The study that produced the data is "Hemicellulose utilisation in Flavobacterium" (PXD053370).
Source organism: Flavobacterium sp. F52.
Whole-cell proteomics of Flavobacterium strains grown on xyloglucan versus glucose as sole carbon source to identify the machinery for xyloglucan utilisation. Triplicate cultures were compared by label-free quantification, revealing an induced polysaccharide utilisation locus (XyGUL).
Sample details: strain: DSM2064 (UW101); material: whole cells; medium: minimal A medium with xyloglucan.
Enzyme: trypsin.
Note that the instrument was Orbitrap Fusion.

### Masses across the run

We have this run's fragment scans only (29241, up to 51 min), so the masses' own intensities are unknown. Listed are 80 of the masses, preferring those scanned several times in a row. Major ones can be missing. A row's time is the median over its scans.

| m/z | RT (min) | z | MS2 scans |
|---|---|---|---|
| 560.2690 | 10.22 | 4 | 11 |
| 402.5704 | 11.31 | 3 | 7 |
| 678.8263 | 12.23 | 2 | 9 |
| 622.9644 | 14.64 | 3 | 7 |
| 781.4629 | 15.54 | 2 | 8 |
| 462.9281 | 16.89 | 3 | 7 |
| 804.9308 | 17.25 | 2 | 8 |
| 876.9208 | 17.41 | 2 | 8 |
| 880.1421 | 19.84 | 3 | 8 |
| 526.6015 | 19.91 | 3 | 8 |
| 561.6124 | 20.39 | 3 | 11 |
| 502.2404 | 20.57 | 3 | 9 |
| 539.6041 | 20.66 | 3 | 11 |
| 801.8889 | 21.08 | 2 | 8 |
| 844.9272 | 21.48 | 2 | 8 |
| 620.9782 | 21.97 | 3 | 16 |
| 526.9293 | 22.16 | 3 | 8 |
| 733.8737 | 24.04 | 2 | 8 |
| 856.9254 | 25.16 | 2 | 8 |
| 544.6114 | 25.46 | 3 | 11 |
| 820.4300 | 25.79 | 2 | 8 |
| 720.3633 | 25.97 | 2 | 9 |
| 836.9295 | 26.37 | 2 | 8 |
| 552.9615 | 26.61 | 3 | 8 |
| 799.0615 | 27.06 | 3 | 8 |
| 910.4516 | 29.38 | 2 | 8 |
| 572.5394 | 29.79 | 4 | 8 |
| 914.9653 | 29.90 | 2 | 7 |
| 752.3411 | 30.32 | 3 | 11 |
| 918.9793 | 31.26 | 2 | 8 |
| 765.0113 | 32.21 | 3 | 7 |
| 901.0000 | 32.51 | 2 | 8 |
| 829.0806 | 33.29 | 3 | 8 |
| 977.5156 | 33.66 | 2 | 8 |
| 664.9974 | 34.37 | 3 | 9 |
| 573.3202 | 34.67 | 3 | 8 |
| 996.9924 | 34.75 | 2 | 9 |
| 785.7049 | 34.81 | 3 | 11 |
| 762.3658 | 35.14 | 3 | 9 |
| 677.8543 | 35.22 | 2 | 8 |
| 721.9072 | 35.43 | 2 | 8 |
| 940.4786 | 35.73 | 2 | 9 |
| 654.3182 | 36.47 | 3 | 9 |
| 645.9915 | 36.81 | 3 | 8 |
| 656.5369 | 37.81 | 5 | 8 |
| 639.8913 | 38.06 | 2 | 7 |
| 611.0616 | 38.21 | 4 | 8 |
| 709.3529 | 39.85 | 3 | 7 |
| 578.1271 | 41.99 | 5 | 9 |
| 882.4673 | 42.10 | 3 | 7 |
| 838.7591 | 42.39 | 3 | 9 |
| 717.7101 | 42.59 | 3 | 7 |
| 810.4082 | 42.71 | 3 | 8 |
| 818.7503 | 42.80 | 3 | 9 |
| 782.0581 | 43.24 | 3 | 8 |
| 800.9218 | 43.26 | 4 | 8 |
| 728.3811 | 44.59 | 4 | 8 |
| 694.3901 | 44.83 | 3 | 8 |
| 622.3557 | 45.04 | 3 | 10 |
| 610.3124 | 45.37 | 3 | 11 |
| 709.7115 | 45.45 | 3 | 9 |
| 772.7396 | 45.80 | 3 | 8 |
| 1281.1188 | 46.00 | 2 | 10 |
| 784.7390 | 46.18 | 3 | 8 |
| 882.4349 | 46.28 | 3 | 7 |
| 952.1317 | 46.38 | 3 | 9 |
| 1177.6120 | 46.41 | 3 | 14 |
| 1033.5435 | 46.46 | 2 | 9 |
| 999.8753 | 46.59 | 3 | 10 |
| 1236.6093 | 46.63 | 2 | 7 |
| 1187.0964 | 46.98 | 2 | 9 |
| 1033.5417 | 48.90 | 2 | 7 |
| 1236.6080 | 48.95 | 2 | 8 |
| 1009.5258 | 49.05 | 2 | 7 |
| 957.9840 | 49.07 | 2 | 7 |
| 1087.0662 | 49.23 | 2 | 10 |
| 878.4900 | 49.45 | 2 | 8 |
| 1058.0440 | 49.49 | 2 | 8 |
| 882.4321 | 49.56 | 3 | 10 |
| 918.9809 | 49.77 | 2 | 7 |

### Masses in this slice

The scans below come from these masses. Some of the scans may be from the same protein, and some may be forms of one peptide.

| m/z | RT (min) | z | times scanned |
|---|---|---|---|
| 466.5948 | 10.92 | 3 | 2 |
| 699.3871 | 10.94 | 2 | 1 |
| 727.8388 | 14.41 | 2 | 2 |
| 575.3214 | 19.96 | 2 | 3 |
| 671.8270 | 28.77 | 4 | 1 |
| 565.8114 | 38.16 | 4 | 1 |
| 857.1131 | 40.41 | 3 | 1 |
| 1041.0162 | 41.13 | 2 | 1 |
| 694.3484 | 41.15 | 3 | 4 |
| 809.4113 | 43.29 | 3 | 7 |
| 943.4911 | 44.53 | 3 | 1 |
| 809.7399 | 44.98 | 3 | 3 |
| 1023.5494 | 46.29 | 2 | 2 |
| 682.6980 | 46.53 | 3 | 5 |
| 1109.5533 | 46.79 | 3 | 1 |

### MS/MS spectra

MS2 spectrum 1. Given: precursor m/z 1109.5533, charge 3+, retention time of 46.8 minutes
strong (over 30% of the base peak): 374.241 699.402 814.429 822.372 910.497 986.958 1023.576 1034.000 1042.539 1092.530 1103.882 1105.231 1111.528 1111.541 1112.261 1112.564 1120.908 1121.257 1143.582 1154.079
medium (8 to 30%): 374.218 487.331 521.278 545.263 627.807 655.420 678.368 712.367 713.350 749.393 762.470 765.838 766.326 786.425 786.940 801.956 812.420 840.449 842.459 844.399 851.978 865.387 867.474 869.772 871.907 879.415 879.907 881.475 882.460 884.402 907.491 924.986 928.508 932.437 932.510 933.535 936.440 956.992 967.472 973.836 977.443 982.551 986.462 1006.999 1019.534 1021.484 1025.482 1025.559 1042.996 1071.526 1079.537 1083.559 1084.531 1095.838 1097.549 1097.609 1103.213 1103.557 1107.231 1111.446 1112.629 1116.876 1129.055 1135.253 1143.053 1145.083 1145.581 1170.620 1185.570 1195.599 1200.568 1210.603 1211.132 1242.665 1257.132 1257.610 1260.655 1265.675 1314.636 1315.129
Sequence: RELNEAMSTYGYDIINTLVTDIDPDIQVK [0.90]
Labelled peaks: 374.24: y3 | 487.33: y4 | 678.37: y12(2+) | 699.40: y6 | 713.35: b6 | 765.84: b13(2+) | 814.43: y7 | 822.37: b14(2+) | 842.46: y15(2+) | 844.40: b7 | 910.50: y8-17 | 977.44: b17-18(2+) | 986.46: b17(2+) | 986.96: b17(2+)+i | 1034.00: b18-18(2+) | 1042.54: y9 | 1043.00: b18(2+) | 1092.53: b19(2+) | 1103.56: prec-18(3+) | 1103.88: prec-17(3+) | 1143.05: b20(2+) | 1143.58: y10 | 1200.57: b21(2+) | 1242.67: y11 | 1257.13: b22(2+) | 1314.64: b23(2+) | 1315.13: b23(2+)+i

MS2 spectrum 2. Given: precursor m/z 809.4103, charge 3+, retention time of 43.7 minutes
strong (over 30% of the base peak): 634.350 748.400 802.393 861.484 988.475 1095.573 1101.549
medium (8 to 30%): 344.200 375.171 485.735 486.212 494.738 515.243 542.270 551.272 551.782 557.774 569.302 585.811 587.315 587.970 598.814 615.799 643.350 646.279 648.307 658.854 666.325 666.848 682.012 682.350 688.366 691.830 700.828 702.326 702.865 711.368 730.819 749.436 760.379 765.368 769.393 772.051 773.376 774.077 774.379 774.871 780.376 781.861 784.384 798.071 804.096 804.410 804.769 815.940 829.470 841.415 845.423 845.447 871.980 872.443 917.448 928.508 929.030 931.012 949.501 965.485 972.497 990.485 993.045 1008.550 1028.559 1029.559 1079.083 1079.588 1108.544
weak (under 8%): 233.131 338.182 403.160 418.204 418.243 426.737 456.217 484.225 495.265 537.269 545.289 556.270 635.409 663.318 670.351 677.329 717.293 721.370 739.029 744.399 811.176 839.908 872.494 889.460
Sequence: NKTELDTWIETSFLNPYNIK [0.90]
Labelled peaks: 403.16: int DTW | 456.22: b4-17 | 485.74: b8-18(2+) | 494.74: b8(2+) | 542.27: b9-18(2+) | 551.27: b9(2+) | 569.30: b5-17 | 598.81: y10(2+) | 615.80: b10(2+) | 634.35: y5 | 666.33: b11(2+) | 700.83: b12-18(2+) | 711.37: y12-17(2+) | 748.40: y6 | 774.38: b13-18(2+) | 774.87: b13-17(2+) | 784.38: b7-18 | 802.39: b7 | 804.41: y13-17(2+) | 839.91: b14(2+) | 861.48: y7 | 988.48: b8 | 1008.55: y8 | 1095.57: y9 | 1101.55: b9

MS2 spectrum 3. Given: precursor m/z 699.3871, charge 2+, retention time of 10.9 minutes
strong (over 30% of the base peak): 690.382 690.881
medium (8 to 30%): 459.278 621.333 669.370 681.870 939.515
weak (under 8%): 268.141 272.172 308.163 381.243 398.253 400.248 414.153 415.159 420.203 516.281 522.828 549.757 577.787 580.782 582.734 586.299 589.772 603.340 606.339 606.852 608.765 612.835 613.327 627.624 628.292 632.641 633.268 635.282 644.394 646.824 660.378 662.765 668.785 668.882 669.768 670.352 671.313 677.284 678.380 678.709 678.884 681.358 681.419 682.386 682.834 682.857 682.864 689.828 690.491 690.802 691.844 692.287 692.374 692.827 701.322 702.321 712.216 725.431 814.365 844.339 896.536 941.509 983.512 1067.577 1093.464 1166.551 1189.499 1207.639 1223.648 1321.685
Sequence: RLQGQGIADQRR [0.90]
Labelled peaks: 398.25: b3 | 459.28: y3 | 603.34: b11-18(2+) | 612.84: y11-17(2+) | 621.33: y11(2+) | 690.38: prec-18(2+) | 690.88: prec-17(2+) | 939.52: b9 | 983.51: y9-17 | 1067.58: b10 | 1223.65: b11

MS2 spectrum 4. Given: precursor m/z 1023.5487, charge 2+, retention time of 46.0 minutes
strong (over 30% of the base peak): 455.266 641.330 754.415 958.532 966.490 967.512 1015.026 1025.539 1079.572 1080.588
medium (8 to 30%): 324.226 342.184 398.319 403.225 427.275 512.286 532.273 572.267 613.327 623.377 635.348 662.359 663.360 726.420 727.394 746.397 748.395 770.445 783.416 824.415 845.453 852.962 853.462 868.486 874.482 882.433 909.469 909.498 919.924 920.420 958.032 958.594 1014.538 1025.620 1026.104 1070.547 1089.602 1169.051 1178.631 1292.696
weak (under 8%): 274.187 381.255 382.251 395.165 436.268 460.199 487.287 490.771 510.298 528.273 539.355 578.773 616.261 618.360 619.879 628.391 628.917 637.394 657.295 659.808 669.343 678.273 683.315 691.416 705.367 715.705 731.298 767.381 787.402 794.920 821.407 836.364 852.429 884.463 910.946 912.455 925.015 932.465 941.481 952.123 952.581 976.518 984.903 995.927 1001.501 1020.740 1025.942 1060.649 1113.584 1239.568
Sequence: MPILGEINVIGYTLEEVR [0.99]
Labelled peaks: 274.19: y2 | 324.23: int PIL | 342.18: b3 | 403.23: y3 | 427.28: a4 | 455.27: b4 | 512.29: b5 | 532.27: y4 | 623.38: int PILGEI | 641.33: b6 | 726.42: a7 | 746.40: y6 | 754.42: b7 | 787.40: y14-18(2+) | 852.96: y15(2+) | 853.46: y15(2+)+i | 909.47: y7 | 909.50: y16(2+) | 958.03: y17(2+) | 958.53: y17(2+)+i | 966.49: y8 | 967.51: b9 | 1014.54: prec-18(2+) | 1015.03: prec-17(2+) | 1079.57: y9 | 1178.63: y10 | 1292.70: y11

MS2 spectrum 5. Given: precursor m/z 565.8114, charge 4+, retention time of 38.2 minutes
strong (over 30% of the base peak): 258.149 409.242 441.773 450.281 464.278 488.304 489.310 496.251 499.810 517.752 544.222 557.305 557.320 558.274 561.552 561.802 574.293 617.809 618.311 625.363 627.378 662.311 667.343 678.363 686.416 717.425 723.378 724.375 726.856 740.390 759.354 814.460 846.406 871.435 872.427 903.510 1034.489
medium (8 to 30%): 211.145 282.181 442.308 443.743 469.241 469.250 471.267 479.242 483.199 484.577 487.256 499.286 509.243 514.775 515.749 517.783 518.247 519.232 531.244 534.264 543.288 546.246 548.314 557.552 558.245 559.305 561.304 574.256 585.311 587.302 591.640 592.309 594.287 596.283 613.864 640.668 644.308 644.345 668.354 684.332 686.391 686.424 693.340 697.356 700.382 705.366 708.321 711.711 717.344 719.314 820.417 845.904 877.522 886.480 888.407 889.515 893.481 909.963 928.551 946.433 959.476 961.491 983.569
Sequence: KVITKDEIVSLYMDHVLEK [0.99]
Labelled peaks: 211.15: b2-17 | 258.15: y2-18 | 442.31: b4 | 464.28: b8(2+) | 483.20: int MDHV | 488.30: y4 | 509.24: y8-17(2+) | 517.75: y8(2+) | 548.31: b10-18(2+) | 557.32: b10(2+) | 561.30: prec-18(4+) | 561.55: prec-17(4+) | 561.80: prec-17(4+)+i | 574.29: y9(2+) | 591.64: b15(3+) | 613.86: b11(2+) | 617.81: y10(2+) | 618.31: y10(2+)+i | 625.36: y5 | 640.67: y16(3+) | 667.34: y11(2+) | 678.36: y17(3+) | 686.39: b12-18(2+) | 705.37: b18(3+) | 723.38: y6-17 | 740.39: y6 | 814.46: b7 | 871.44: y7 | 909.96: y15(2+) | 1034.49: y8

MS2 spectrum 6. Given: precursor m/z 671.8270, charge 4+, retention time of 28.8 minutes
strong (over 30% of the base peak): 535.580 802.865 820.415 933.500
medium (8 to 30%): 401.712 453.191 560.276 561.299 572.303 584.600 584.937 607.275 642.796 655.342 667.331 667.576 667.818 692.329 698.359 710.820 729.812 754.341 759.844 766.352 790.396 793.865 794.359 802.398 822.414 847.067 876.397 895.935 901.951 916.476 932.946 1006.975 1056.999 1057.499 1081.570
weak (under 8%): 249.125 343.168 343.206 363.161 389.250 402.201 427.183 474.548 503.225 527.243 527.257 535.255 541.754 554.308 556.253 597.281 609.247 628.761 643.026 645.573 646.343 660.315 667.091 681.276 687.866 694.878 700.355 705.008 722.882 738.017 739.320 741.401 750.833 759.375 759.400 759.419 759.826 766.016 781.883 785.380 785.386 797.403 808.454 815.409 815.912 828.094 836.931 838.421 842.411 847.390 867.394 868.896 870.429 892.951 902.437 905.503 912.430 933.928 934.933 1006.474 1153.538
Sequence: KNETVTFLFPSHMAYGYHGDNKK [0.99]
Labelled peaks: 389.25: y3 | 401.71: b7-18(2+) | 402.20: b7-17(2+) | 453.19: int PSHM | 503.23: y13(3+) | 535.58: y14(3+) | 561.30: y5 | 572.30: b5 | 584.60: y15(3+) | 584.94: y15(3+)+i | 655.34: b6-18 | 667.33: prec-18(4+) | 667.58: prec-17(4+) | 698.36: y6 | 705.01: y18(3+) | 710.82: y12(2+) | 738.02: y19(3+) | 754.34: y13(2+) | 766.02: b20(3+) | 766.35: b20(3+)+i | 793.87: y14-18(2+) | 794.36: y14-17(2+) | 802.40: b14(2+) | 802.87: y14(2+) | 820.42: b7 | 867.39: y15-18(2+) | 876.40: y15(2+) | 905.50: a8 | 912.43: b16(2+) | 916.48: b8-17 | 932.95: y16(2+) | 933.50: b8 | 1006.47: y17(2+) | 1006.98: y17(2+)+i | 1057.00: y18(2+) | 1057.50: y18(2+)+i

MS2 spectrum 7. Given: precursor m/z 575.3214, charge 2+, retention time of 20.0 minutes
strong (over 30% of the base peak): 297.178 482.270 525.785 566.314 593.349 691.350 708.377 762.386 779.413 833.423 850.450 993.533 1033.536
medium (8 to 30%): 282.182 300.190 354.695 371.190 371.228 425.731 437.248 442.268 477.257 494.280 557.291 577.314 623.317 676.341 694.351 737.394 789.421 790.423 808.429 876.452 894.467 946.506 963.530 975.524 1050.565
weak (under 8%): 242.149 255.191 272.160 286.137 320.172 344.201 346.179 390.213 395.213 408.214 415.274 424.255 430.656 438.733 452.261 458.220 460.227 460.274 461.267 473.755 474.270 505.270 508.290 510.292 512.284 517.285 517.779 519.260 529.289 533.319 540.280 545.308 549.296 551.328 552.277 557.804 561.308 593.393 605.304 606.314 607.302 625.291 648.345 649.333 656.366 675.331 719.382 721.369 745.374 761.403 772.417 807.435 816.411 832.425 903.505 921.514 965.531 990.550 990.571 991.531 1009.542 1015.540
Sequence: VSLAADVYRR [0.99]
Labelled peaks: 272.16: int SLA | 282.18: b3-18 | 286.14: int ADV | 300.19: b3 | 320.17: int YR | 346.18: y5-17(2+) | 354.70: y5(2+) | 371.19: int LAAD | 371.23: b4 | 390.21: y6(2+) | 424.26: b5-18 | 425.73: y7(2+) | 442.27: b5 | 473.76: y8-17(2+) | 477.26: y3-17 | 482.27: y8(2+) | 494.28: y3 | 525.79: y9(2+) | 557.29: b6 | 566.31: prec-18(2+) | 593.35: y4 | 656.37: b7 | 691.35: y5-17 | 708.38: y5 | 761.40: y6-18 | 762.39: y6-17 | 779.41: y6 | 833.42: y7-17 | 850.45: y7 | 946.51: y8-17 | 963.53: y8 | 975.52: b9 | 1033.54: y9-17 | 1050.57: y9

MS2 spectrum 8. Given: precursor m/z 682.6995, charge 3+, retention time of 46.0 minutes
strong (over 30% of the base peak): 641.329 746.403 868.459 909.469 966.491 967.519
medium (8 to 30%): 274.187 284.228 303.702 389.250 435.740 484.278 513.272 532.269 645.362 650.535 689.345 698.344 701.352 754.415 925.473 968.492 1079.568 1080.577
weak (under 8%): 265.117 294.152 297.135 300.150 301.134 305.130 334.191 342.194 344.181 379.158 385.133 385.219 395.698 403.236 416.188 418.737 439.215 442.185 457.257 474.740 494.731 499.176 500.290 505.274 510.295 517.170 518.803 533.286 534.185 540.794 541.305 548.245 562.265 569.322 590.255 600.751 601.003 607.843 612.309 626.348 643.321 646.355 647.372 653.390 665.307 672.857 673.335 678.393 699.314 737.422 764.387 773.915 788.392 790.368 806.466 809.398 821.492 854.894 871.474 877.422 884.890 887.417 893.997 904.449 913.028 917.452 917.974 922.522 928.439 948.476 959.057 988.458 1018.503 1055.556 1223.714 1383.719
Same neutral mass as scan 4, at another charge and at about the same time. Recurring here: scan 4's b9, y2, y3, y4, y6, y7, y8 and y9.
Sequence: MPILGEINVIGYTLEEVR [0.99]
Labelled peaks: 265.12: int YT | 274.19: y2 | 344.18: int TLE | 385.22: y3-18 | 403.24: y3 | 474.74: y8-18(2+) | 510.30: int PILGE | 532.27: y4 | 641.33: b6 | 645.36: y5 | 746.40: y6 | 754.42: b7 | 868.46: b8 | 909.47: y7 | 948.48: y8-18 | 966.49: y8 | 967.52: b9 | 1079.57: y9 | 1080.58: y9+i | 1383.72: b13-18

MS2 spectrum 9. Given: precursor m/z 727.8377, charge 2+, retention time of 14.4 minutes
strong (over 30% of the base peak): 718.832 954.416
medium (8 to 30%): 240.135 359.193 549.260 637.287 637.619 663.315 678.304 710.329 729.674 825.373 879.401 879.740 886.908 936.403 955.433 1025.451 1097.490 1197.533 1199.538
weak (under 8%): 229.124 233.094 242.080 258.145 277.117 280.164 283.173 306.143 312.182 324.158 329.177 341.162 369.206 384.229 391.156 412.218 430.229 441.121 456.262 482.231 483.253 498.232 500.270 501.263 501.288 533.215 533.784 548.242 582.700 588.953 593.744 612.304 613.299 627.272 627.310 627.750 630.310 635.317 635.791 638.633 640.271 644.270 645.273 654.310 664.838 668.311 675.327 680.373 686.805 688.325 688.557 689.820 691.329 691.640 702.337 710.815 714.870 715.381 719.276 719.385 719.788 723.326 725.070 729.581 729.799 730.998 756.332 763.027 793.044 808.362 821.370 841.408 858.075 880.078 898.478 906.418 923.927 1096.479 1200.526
Sequence: EKTAAEFEAESSR [0.99]
Labelled peaks: 240.14: b2-18 | 258.15: b2 | 277.12: int EF | 359.19: b3 | 412.22: b4-18 | 430.23: b4 | 483.25: b5-18 | 501.26: b5 | 549.26: y5 | 612.30: b6-18 | 630.31: b6 | 654.31: y12-18(2+) | 663.32: y12(2+) | 678.30: y6 | 718.83: prec-18(2+) | 825.37: y7 | 906.42: b8 | 936.40: y8-18 | 954.42: y8 | 1025.45: y9 | 1096.48: y10 | 1197.53: y11

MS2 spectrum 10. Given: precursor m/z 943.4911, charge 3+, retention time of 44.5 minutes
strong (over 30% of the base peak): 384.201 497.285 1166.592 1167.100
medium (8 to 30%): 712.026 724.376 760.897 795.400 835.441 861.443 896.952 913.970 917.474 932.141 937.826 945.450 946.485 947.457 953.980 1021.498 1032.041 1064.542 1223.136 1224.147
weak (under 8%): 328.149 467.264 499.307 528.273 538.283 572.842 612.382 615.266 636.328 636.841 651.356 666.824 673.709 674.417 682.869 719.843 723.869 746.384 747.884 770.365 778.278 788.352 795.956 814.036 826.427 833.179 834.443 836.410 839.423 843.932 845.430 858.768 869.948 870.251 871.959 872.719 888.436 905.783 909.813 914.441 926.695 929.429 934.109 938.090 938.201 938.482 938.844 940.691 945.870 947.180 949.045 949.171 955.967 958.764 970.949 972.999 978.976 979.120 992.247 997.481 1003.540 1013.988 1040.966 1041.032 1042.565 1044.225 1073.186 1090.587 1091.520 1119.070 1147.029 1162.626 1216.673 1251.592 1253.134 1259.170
Sequence: FVHIPGDLDYILHFASPASPIDYLK [0.90]
Labelled peaks: 384.20: b3 | 497.29: b4 | 538.28: y4 | 651.36: b6 | 760.90: b13(2+) | 835.44: y7 | 861.44: y23(3+) | 869.95: b15(2+) | 937.83: prec-17(3+) | 1003.54: y9 | 1032.04: y18(2+) | 1041.03: b19(2+) | 1090.59: y10 | 1166.59: y21(2+) | 1167.10: y21(2+)+i | 1223.14: y22(2+)

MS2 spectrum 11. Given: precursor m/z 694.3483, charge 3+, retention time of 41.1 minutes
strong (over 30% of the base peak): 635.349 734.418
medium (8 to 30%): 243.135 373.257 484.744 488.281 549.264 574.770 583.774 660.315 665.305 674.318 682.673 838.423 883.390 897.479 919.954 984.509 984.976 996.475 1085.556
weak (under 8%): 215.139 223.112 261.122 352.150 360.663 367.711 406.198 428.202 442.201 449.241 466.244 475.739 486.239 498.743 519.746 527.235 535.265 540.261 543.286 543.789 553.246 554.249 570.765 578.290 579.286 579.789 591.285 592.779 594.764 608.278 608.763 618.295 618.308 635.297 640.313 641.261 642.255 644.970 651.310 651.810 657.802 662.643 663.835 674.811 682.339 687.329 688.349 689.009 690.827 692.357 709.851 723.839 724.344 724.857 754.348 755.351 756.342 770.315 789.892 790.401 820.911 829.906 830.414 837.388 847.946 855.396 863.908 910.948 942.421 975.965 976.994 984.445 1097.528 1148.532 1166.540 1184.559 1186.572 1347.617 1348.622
Sequence: LEYPHDQITSYVFDVVR [0.99]
Labelled peaks: 215.14: a2 | 243.14: b2 | 261.12: int YP | 352.15: int TSY | 367.71: y6(2+) | 373.26: y3 | 406.20: b3 | 442.20: b7(2+) | 449.24: y7(2+) | 488.28: y4 | 498.74: b8(2+) | 540.26: b9-18(2+) | 543.29: y9(2+) | 543.79: y9(2+)+i | 549.26: b9(2+) | 583.77: b10-18(2+) | 591.29: int PHDQI | 592.78: b10(2+) | 635.35: y5 | 640.31: b5 | 665.31: b11-18(2+) | 674.32: b11(2+) | 688.35: prec-18(3+) | 723.84: b12(2+) | 724.34: b12(2+)+i | 734.42: y6 | 789.89: y13(2+) | 829.91: y14-17(2+) | 830.41: y14-17(2+)+i | 838.42: y14(2+) | 855.40: a7 | 883.39: b7 | 897.48: y7 | 910.95: y15-18(2+) | 919.95: y15(2+) | 975.97: y16-17(2+) | 984.51: y8 | 996.48: b8 | 1085.56: y9 | 1097.53: b9 | 1166.54: b10-18 | 1184.56: b10 | 1347.62: b11 | 1348.62: b11+i

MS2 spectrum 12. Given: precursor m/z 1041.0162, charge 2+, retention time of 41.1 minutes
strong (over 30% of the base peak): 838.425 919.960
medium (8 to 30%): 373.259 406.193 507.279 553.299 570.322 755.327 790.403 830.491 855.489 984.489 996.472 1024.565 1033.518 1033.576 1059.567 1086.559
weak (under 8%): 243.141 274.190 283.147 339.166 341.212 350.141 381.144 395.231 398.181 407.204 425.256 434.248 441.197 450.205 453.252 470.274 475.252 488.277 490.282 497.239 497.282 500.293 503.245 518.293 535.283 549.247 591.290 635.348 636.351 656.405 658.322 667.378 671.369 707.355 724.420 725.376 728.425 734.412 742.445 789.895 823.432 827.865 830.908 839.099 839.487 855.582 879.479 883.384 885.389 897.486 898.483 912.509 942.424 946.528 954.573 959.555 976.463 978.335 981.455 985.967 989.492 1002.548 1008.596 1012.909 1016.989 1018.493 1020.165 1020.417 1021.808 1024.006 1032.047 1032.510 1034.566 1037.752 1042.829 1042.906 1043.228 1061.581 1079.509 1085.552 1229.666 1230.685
Same neutral mass as scan 11, at another charge and at about the same time. The peaks in common include that scan's y4, y5, y6, y7, y9, y13(2+), y14(2+) and y15(2+).
Sequence: LEYPHDQITSYVFDVVR [0.99]
Labelled peaks: 274.19: y2 | 373.26: y3 | 398.18: int YPH | 406.19: b3 | 470.27: y4-18 | 475.25: a4 | 488.28: y4 | 497.24: int SYVF | 503.25: b4 | 635.35: y5 | 734.41: y6 | 755.33: b6 | 789.90: y13(2+) | 790.40: y13(2+)+i | 838.43: y14(2+) | 879.48: y7-18 | 883.38: b7 | 897.49: y7 | 898.48: y7+i | 919.96: y15(2+) | 984.49: y16(2+) | 996.47: b8 | 1032.51: prec-17(2+) | 1079.51: b9-18 | 1085.55: y9

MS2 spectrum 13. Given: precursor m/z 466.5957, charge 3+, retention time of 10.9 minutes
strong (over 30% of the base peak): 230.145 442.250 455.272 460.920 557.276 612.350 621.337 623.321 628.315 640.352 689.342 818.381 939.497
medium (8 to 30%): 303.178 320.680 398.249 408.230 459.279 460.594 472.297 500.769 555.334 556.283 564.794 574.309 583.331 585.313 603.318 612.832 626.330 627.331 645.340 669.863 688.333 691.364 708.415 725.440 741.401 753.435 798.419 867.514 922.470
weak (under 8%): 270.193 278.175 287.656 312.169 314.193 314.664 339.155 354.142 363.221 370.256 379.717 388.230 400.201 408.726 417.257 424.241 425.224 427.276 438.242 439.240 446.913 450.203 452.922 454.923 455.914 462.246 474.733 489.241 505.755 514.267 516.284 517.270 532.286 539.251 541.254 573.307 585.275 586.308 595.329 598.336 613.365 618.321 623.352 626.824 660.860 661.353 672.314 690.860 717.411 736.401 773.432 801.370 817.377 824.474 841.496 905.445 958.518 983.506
The same neutral mass as scan 3, at another charge and at about the same time. Recurring here: that scan's b3, b9, y3 and y11(2+).
Sequence: RLQGQGIADQRR [0.99]
Labelled peaks: 230.15: y3(2+) | 270.19: b2 | 287.66: y4(2+) | 312.17: b6-17(2+) | 314.19: y2-17 | 314.66: y5-17(2+) | 320.68: b6(2+) | 370.26: a3 | 379.72: y6(2+) | 398.25: b3 | 408.23: y7(2+) | 427.28: a4 | 438.24: b4-17 | 442.25: y3-17 | 455.27: b4 | 459.28: y3 | 460.59: prec-18(3+) | 460.92: prec-17(3+) | 500.77: y9(2+) | 555.33: a5 | 556.28: y10-17(2+) | 557.28: y4-17 | 564.79: y10(2+) | 574.31: y4 | 583.33: b5 | 612.83: y11-17(2+) | 621.34: y11(2+) | 623.32: b6-17 | 627.33: y5-18 | 628.32: y5-17 | 640.35: b6 | 645.34: y5 | 725.44: a7 | 736.40: b7-17 | 741.40: y6-17 | 753.44: b7 | 798.42: y7-17 | 824.47: b8 | 922.47: b9-17 | 939.50: b9 | 983.51: y9-17

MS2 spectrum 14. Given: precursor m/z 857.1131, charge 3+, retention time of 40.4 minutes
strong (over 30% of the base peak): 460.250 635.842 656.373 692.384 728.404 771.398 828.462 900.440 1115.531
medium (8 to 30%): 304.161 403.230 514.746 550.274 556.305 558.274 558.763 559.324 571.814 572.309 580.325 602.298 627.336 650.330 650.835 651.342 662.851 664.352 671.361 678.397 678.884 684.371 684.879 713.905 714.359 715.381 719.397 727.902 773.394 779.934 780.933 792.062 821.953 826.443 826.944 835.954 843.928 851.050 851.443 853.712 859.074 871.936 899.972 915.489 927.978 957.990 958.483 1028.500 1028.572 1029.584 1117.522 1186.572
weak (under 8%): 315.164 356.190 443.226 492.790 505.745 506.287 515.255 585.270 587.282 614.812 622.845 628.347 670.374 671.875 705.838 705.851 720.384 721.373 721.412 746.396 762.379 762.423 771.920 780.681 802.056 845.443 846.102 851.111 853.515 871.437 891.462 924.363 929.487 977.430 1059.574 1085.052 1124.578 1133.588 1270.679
Sequence: KVNEMILSLNQLASQEDPVGVER [0.99]
Labelled peaks: 304.16: y2 | 315.16: int SLN | 356.19: int LNQ | 403.23: y3 | 443.23: y4-17 | 460.25: y4 | 505.75: y9-18(2+) | 558.27: y10(2+) | 559.32: y5 | 571.81: b10(2+) | 585.27: b5-17 | 602.30: b5 | 627.34: b11-17(2+) | 635.84: b11(2+) | 650.33: y12(2+) | 650.84: y12(2+)+i | 651.34: y12(2+)+2i | 656.37: y6 | 692.38: b12(2+) | 705.85: y13-17(2+) | 714.36: y13(2+) | 715.38: b6 | 719.40: b13-17(2+) | 727.90: b13(2+) | 728.40: b13(2+)+i | 762.38: y14-18(2+) | 762.42: b14-18(2+) | 771.40: y7 | 826.44: b15-18(2+) | 826.94: b15-17(2+) | 828.46: b7 | 851.11: prec-18(3+) | 851.44: prec-17(3+) | 871.44: y16(2+) | 871.94: y16(2+)+i | 891.46: b16-17(2+) | 899.97: b16(2+) | 900.44: y8 | 915.49: b8 | 927.98: y17(2+) | 1028.50: y9 | 1028.57: b9 | 1115.53: y10 | 1124.58: b21-18(2+) | 1133.59: b21(2+) | 1186.57: y11 | 1270.68: b11

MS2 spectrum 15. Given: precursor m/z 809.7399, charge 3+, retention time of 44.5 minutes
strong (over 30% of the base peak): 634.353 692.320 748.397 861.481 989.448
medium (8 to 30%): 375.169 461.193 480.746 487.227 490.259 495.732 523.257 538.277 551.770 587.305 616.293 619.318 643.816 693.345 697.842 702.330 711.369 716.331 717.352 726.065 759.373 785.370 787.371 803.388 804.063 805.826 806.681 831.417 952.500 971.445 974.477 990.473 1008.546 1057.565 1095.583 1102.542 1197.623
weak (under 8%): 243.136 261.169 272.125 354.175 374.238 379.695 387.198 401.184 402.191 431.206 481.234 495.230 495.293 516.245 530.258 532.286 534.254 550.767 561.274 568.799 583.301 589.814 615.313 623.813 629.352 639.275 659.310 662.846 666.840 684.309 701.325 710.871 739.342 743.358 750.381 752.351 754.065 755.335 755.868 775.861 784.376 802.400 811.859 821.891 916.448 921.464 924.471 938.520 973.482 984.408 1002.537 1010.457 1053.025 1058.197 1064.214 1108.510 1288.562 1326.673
Against scan 2, the neutral mass is about 0.99 Da heavier. Shared peaks include scan 2's y5, y6, y7, y8 and y9. Moved by the same mass, divided by the ion's charge: scan 2's b8 to 989.45, b8(2+) to 495.23, b9 to 1102.54, b9(2+) to 551.77, b10(2+) to 616.29.
Sequence: N(deam)KTELDTWIETSFLNPYNIK [0.98]
Labelled peaks: 374.24: y3 | 402.19: b7(2+) | 495.23: b8(2+) | 516.25: int LDTW | 530.26: int TWIE | 551.77: b9(2+) | 587.31: b5 | 589.81: y10-18(2+) | 616.29: b10(2+) | 634.35: y5 | 684.31: b6-18 | 701.33: b12-18(2+) | 702.33: b6 | 710.87: y12-18(2+) | 711.37: y12-17(2+) | 748.40: y6 | 785.37: b7-18 | 804.06: prec-17(3+) | 861.48: y7 | 971.45: b8-18 | 989.45: b8 | 1008.55: y8 | 1095.58: y9 | 1102.54: b9

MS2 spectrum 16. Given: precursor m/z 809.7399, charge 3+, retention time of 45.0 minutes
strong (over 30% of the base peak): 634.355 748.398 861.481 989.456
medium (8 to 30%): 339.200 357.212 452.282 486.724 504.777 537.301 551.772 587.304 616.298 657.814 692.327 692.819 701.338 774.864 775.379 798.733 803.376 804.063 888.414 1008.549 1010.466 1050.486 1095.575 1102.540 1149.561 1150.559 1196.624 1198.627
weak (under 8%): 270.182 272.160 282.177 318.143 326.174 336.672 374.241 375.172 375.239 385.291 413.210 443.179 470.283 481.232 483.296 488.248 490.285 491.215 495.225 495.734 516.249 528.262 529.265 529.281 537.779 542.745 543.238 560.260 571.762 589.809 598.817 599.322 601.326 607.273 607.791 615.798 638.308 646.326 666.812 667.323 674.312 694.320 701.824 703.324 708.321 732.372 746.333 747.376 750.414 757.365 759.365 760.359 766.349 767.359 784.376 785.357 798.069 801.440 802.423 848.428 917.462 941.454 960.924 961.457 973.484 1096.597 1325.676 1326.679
Same precursor as scan 15. The peaks in common include that scan's b9(2+), b10(2+), y3, y5, y6, y7, y8 and y9.
Sequence: N(deam)KTELDTWIETSFLNPYNIK [0.98]
Labelled peaks: 357.21: y3-17 | 374.24: y3 | 486.72: b8-17(2+) | 488.25: int LNPY | 495.23: b8(2+) | 504.78: y8(2+) | 537.30: y4 | 551.77: b9(2+) | 587.30: b5 | 589.81: y10-18(2+) | 598.82: y10(2+) | 599.32: y10(2+)+i | 616.30: b10(2+) | 634.36: y5 | 657.81: b11-18(2+) | 666.81: b11(2+) | 701.34: b12-18(2+) | 701.82: b12-17(2+) | 748.40: y6 | 774.86: b13-18(2+) | 775.38: a7 | 785.36: b7-18 | 803.38: b7 | 804.06: prec-17(3+) | 861.48: y7 | 961.46: a8 | 989.46: b8 | 1008.55: y8 | 1095.58: y9 | 1102.54: b9 | 1196.62: y10 | 1325.68: y11 | 1326.68: y11+i

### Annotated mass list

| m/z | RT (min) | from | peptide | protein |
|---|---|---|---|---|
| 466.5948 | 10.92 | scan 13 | RLQGQGIADQRR | Band 7 protein (A0A444W2B4) |
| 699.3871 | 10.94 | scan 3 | RLQGQGIADQRR | Band 7 protein (A0A444W2B4) |
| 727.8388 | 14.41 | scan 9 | EKTAAEFEAESSR | Band 7 protein (A0A444W2B4) |
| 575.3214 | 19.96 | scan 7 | VSLAADVYRR | - |
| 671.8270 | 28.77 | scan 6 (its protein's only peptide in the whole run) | KNETVTFLFPSHMAYGYHGDNKK | Peptidyl-prolyl cis-trans isomerase (A0A444VVK9) (rests on one peptide) |
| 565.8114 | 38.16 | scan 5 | KVITKDEIVSLYMDHVLEK | - |
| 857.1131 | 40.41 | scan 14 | KVNEMILSLNQLASQEDPVGVER | - |
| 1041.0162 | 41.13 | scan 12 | LEYPHDQITSYVFDVVR | Band 7 protein (A0A444W2B4) |
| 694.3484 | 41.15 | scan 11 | LEYPHDQITSYVFDVVR | Band 7 protein (A0A444W2B4) |
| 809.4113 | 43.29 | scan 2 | NKTELDTWIETSFLNPYNIK | - |
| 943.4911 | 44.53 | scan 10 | FVHIPGDLDYILHFASPASPIDYLK | - |
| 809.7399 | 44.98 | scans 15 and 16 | N(deam)KTELDTWIETSFLNPYNIK | - |
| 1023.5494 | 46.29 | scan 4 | MPILGEINVIGYTLEEVR | Polysaccharide export protein (A0A444VWC6) |
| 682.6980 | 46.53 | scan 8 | MPILGEINVIGYTLEEVR | Polysaccharide export protein (A0A444VWC6) |
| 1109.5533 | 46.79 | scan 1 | RELNEAMSTYGYDIINTLVTDIDPDIQVK | Band 7 protein (A0A444W2B4) |

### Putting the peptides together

- Scans 1, 3, 9, 11, 12 and 13: 4 peptides of Band 7 protein (NU08_0602, A0A444W2B4, Flavobacterium anhuiense). These scans cover residues 102-118, 142-170, 182-194 and 209-220 of its 327 residues.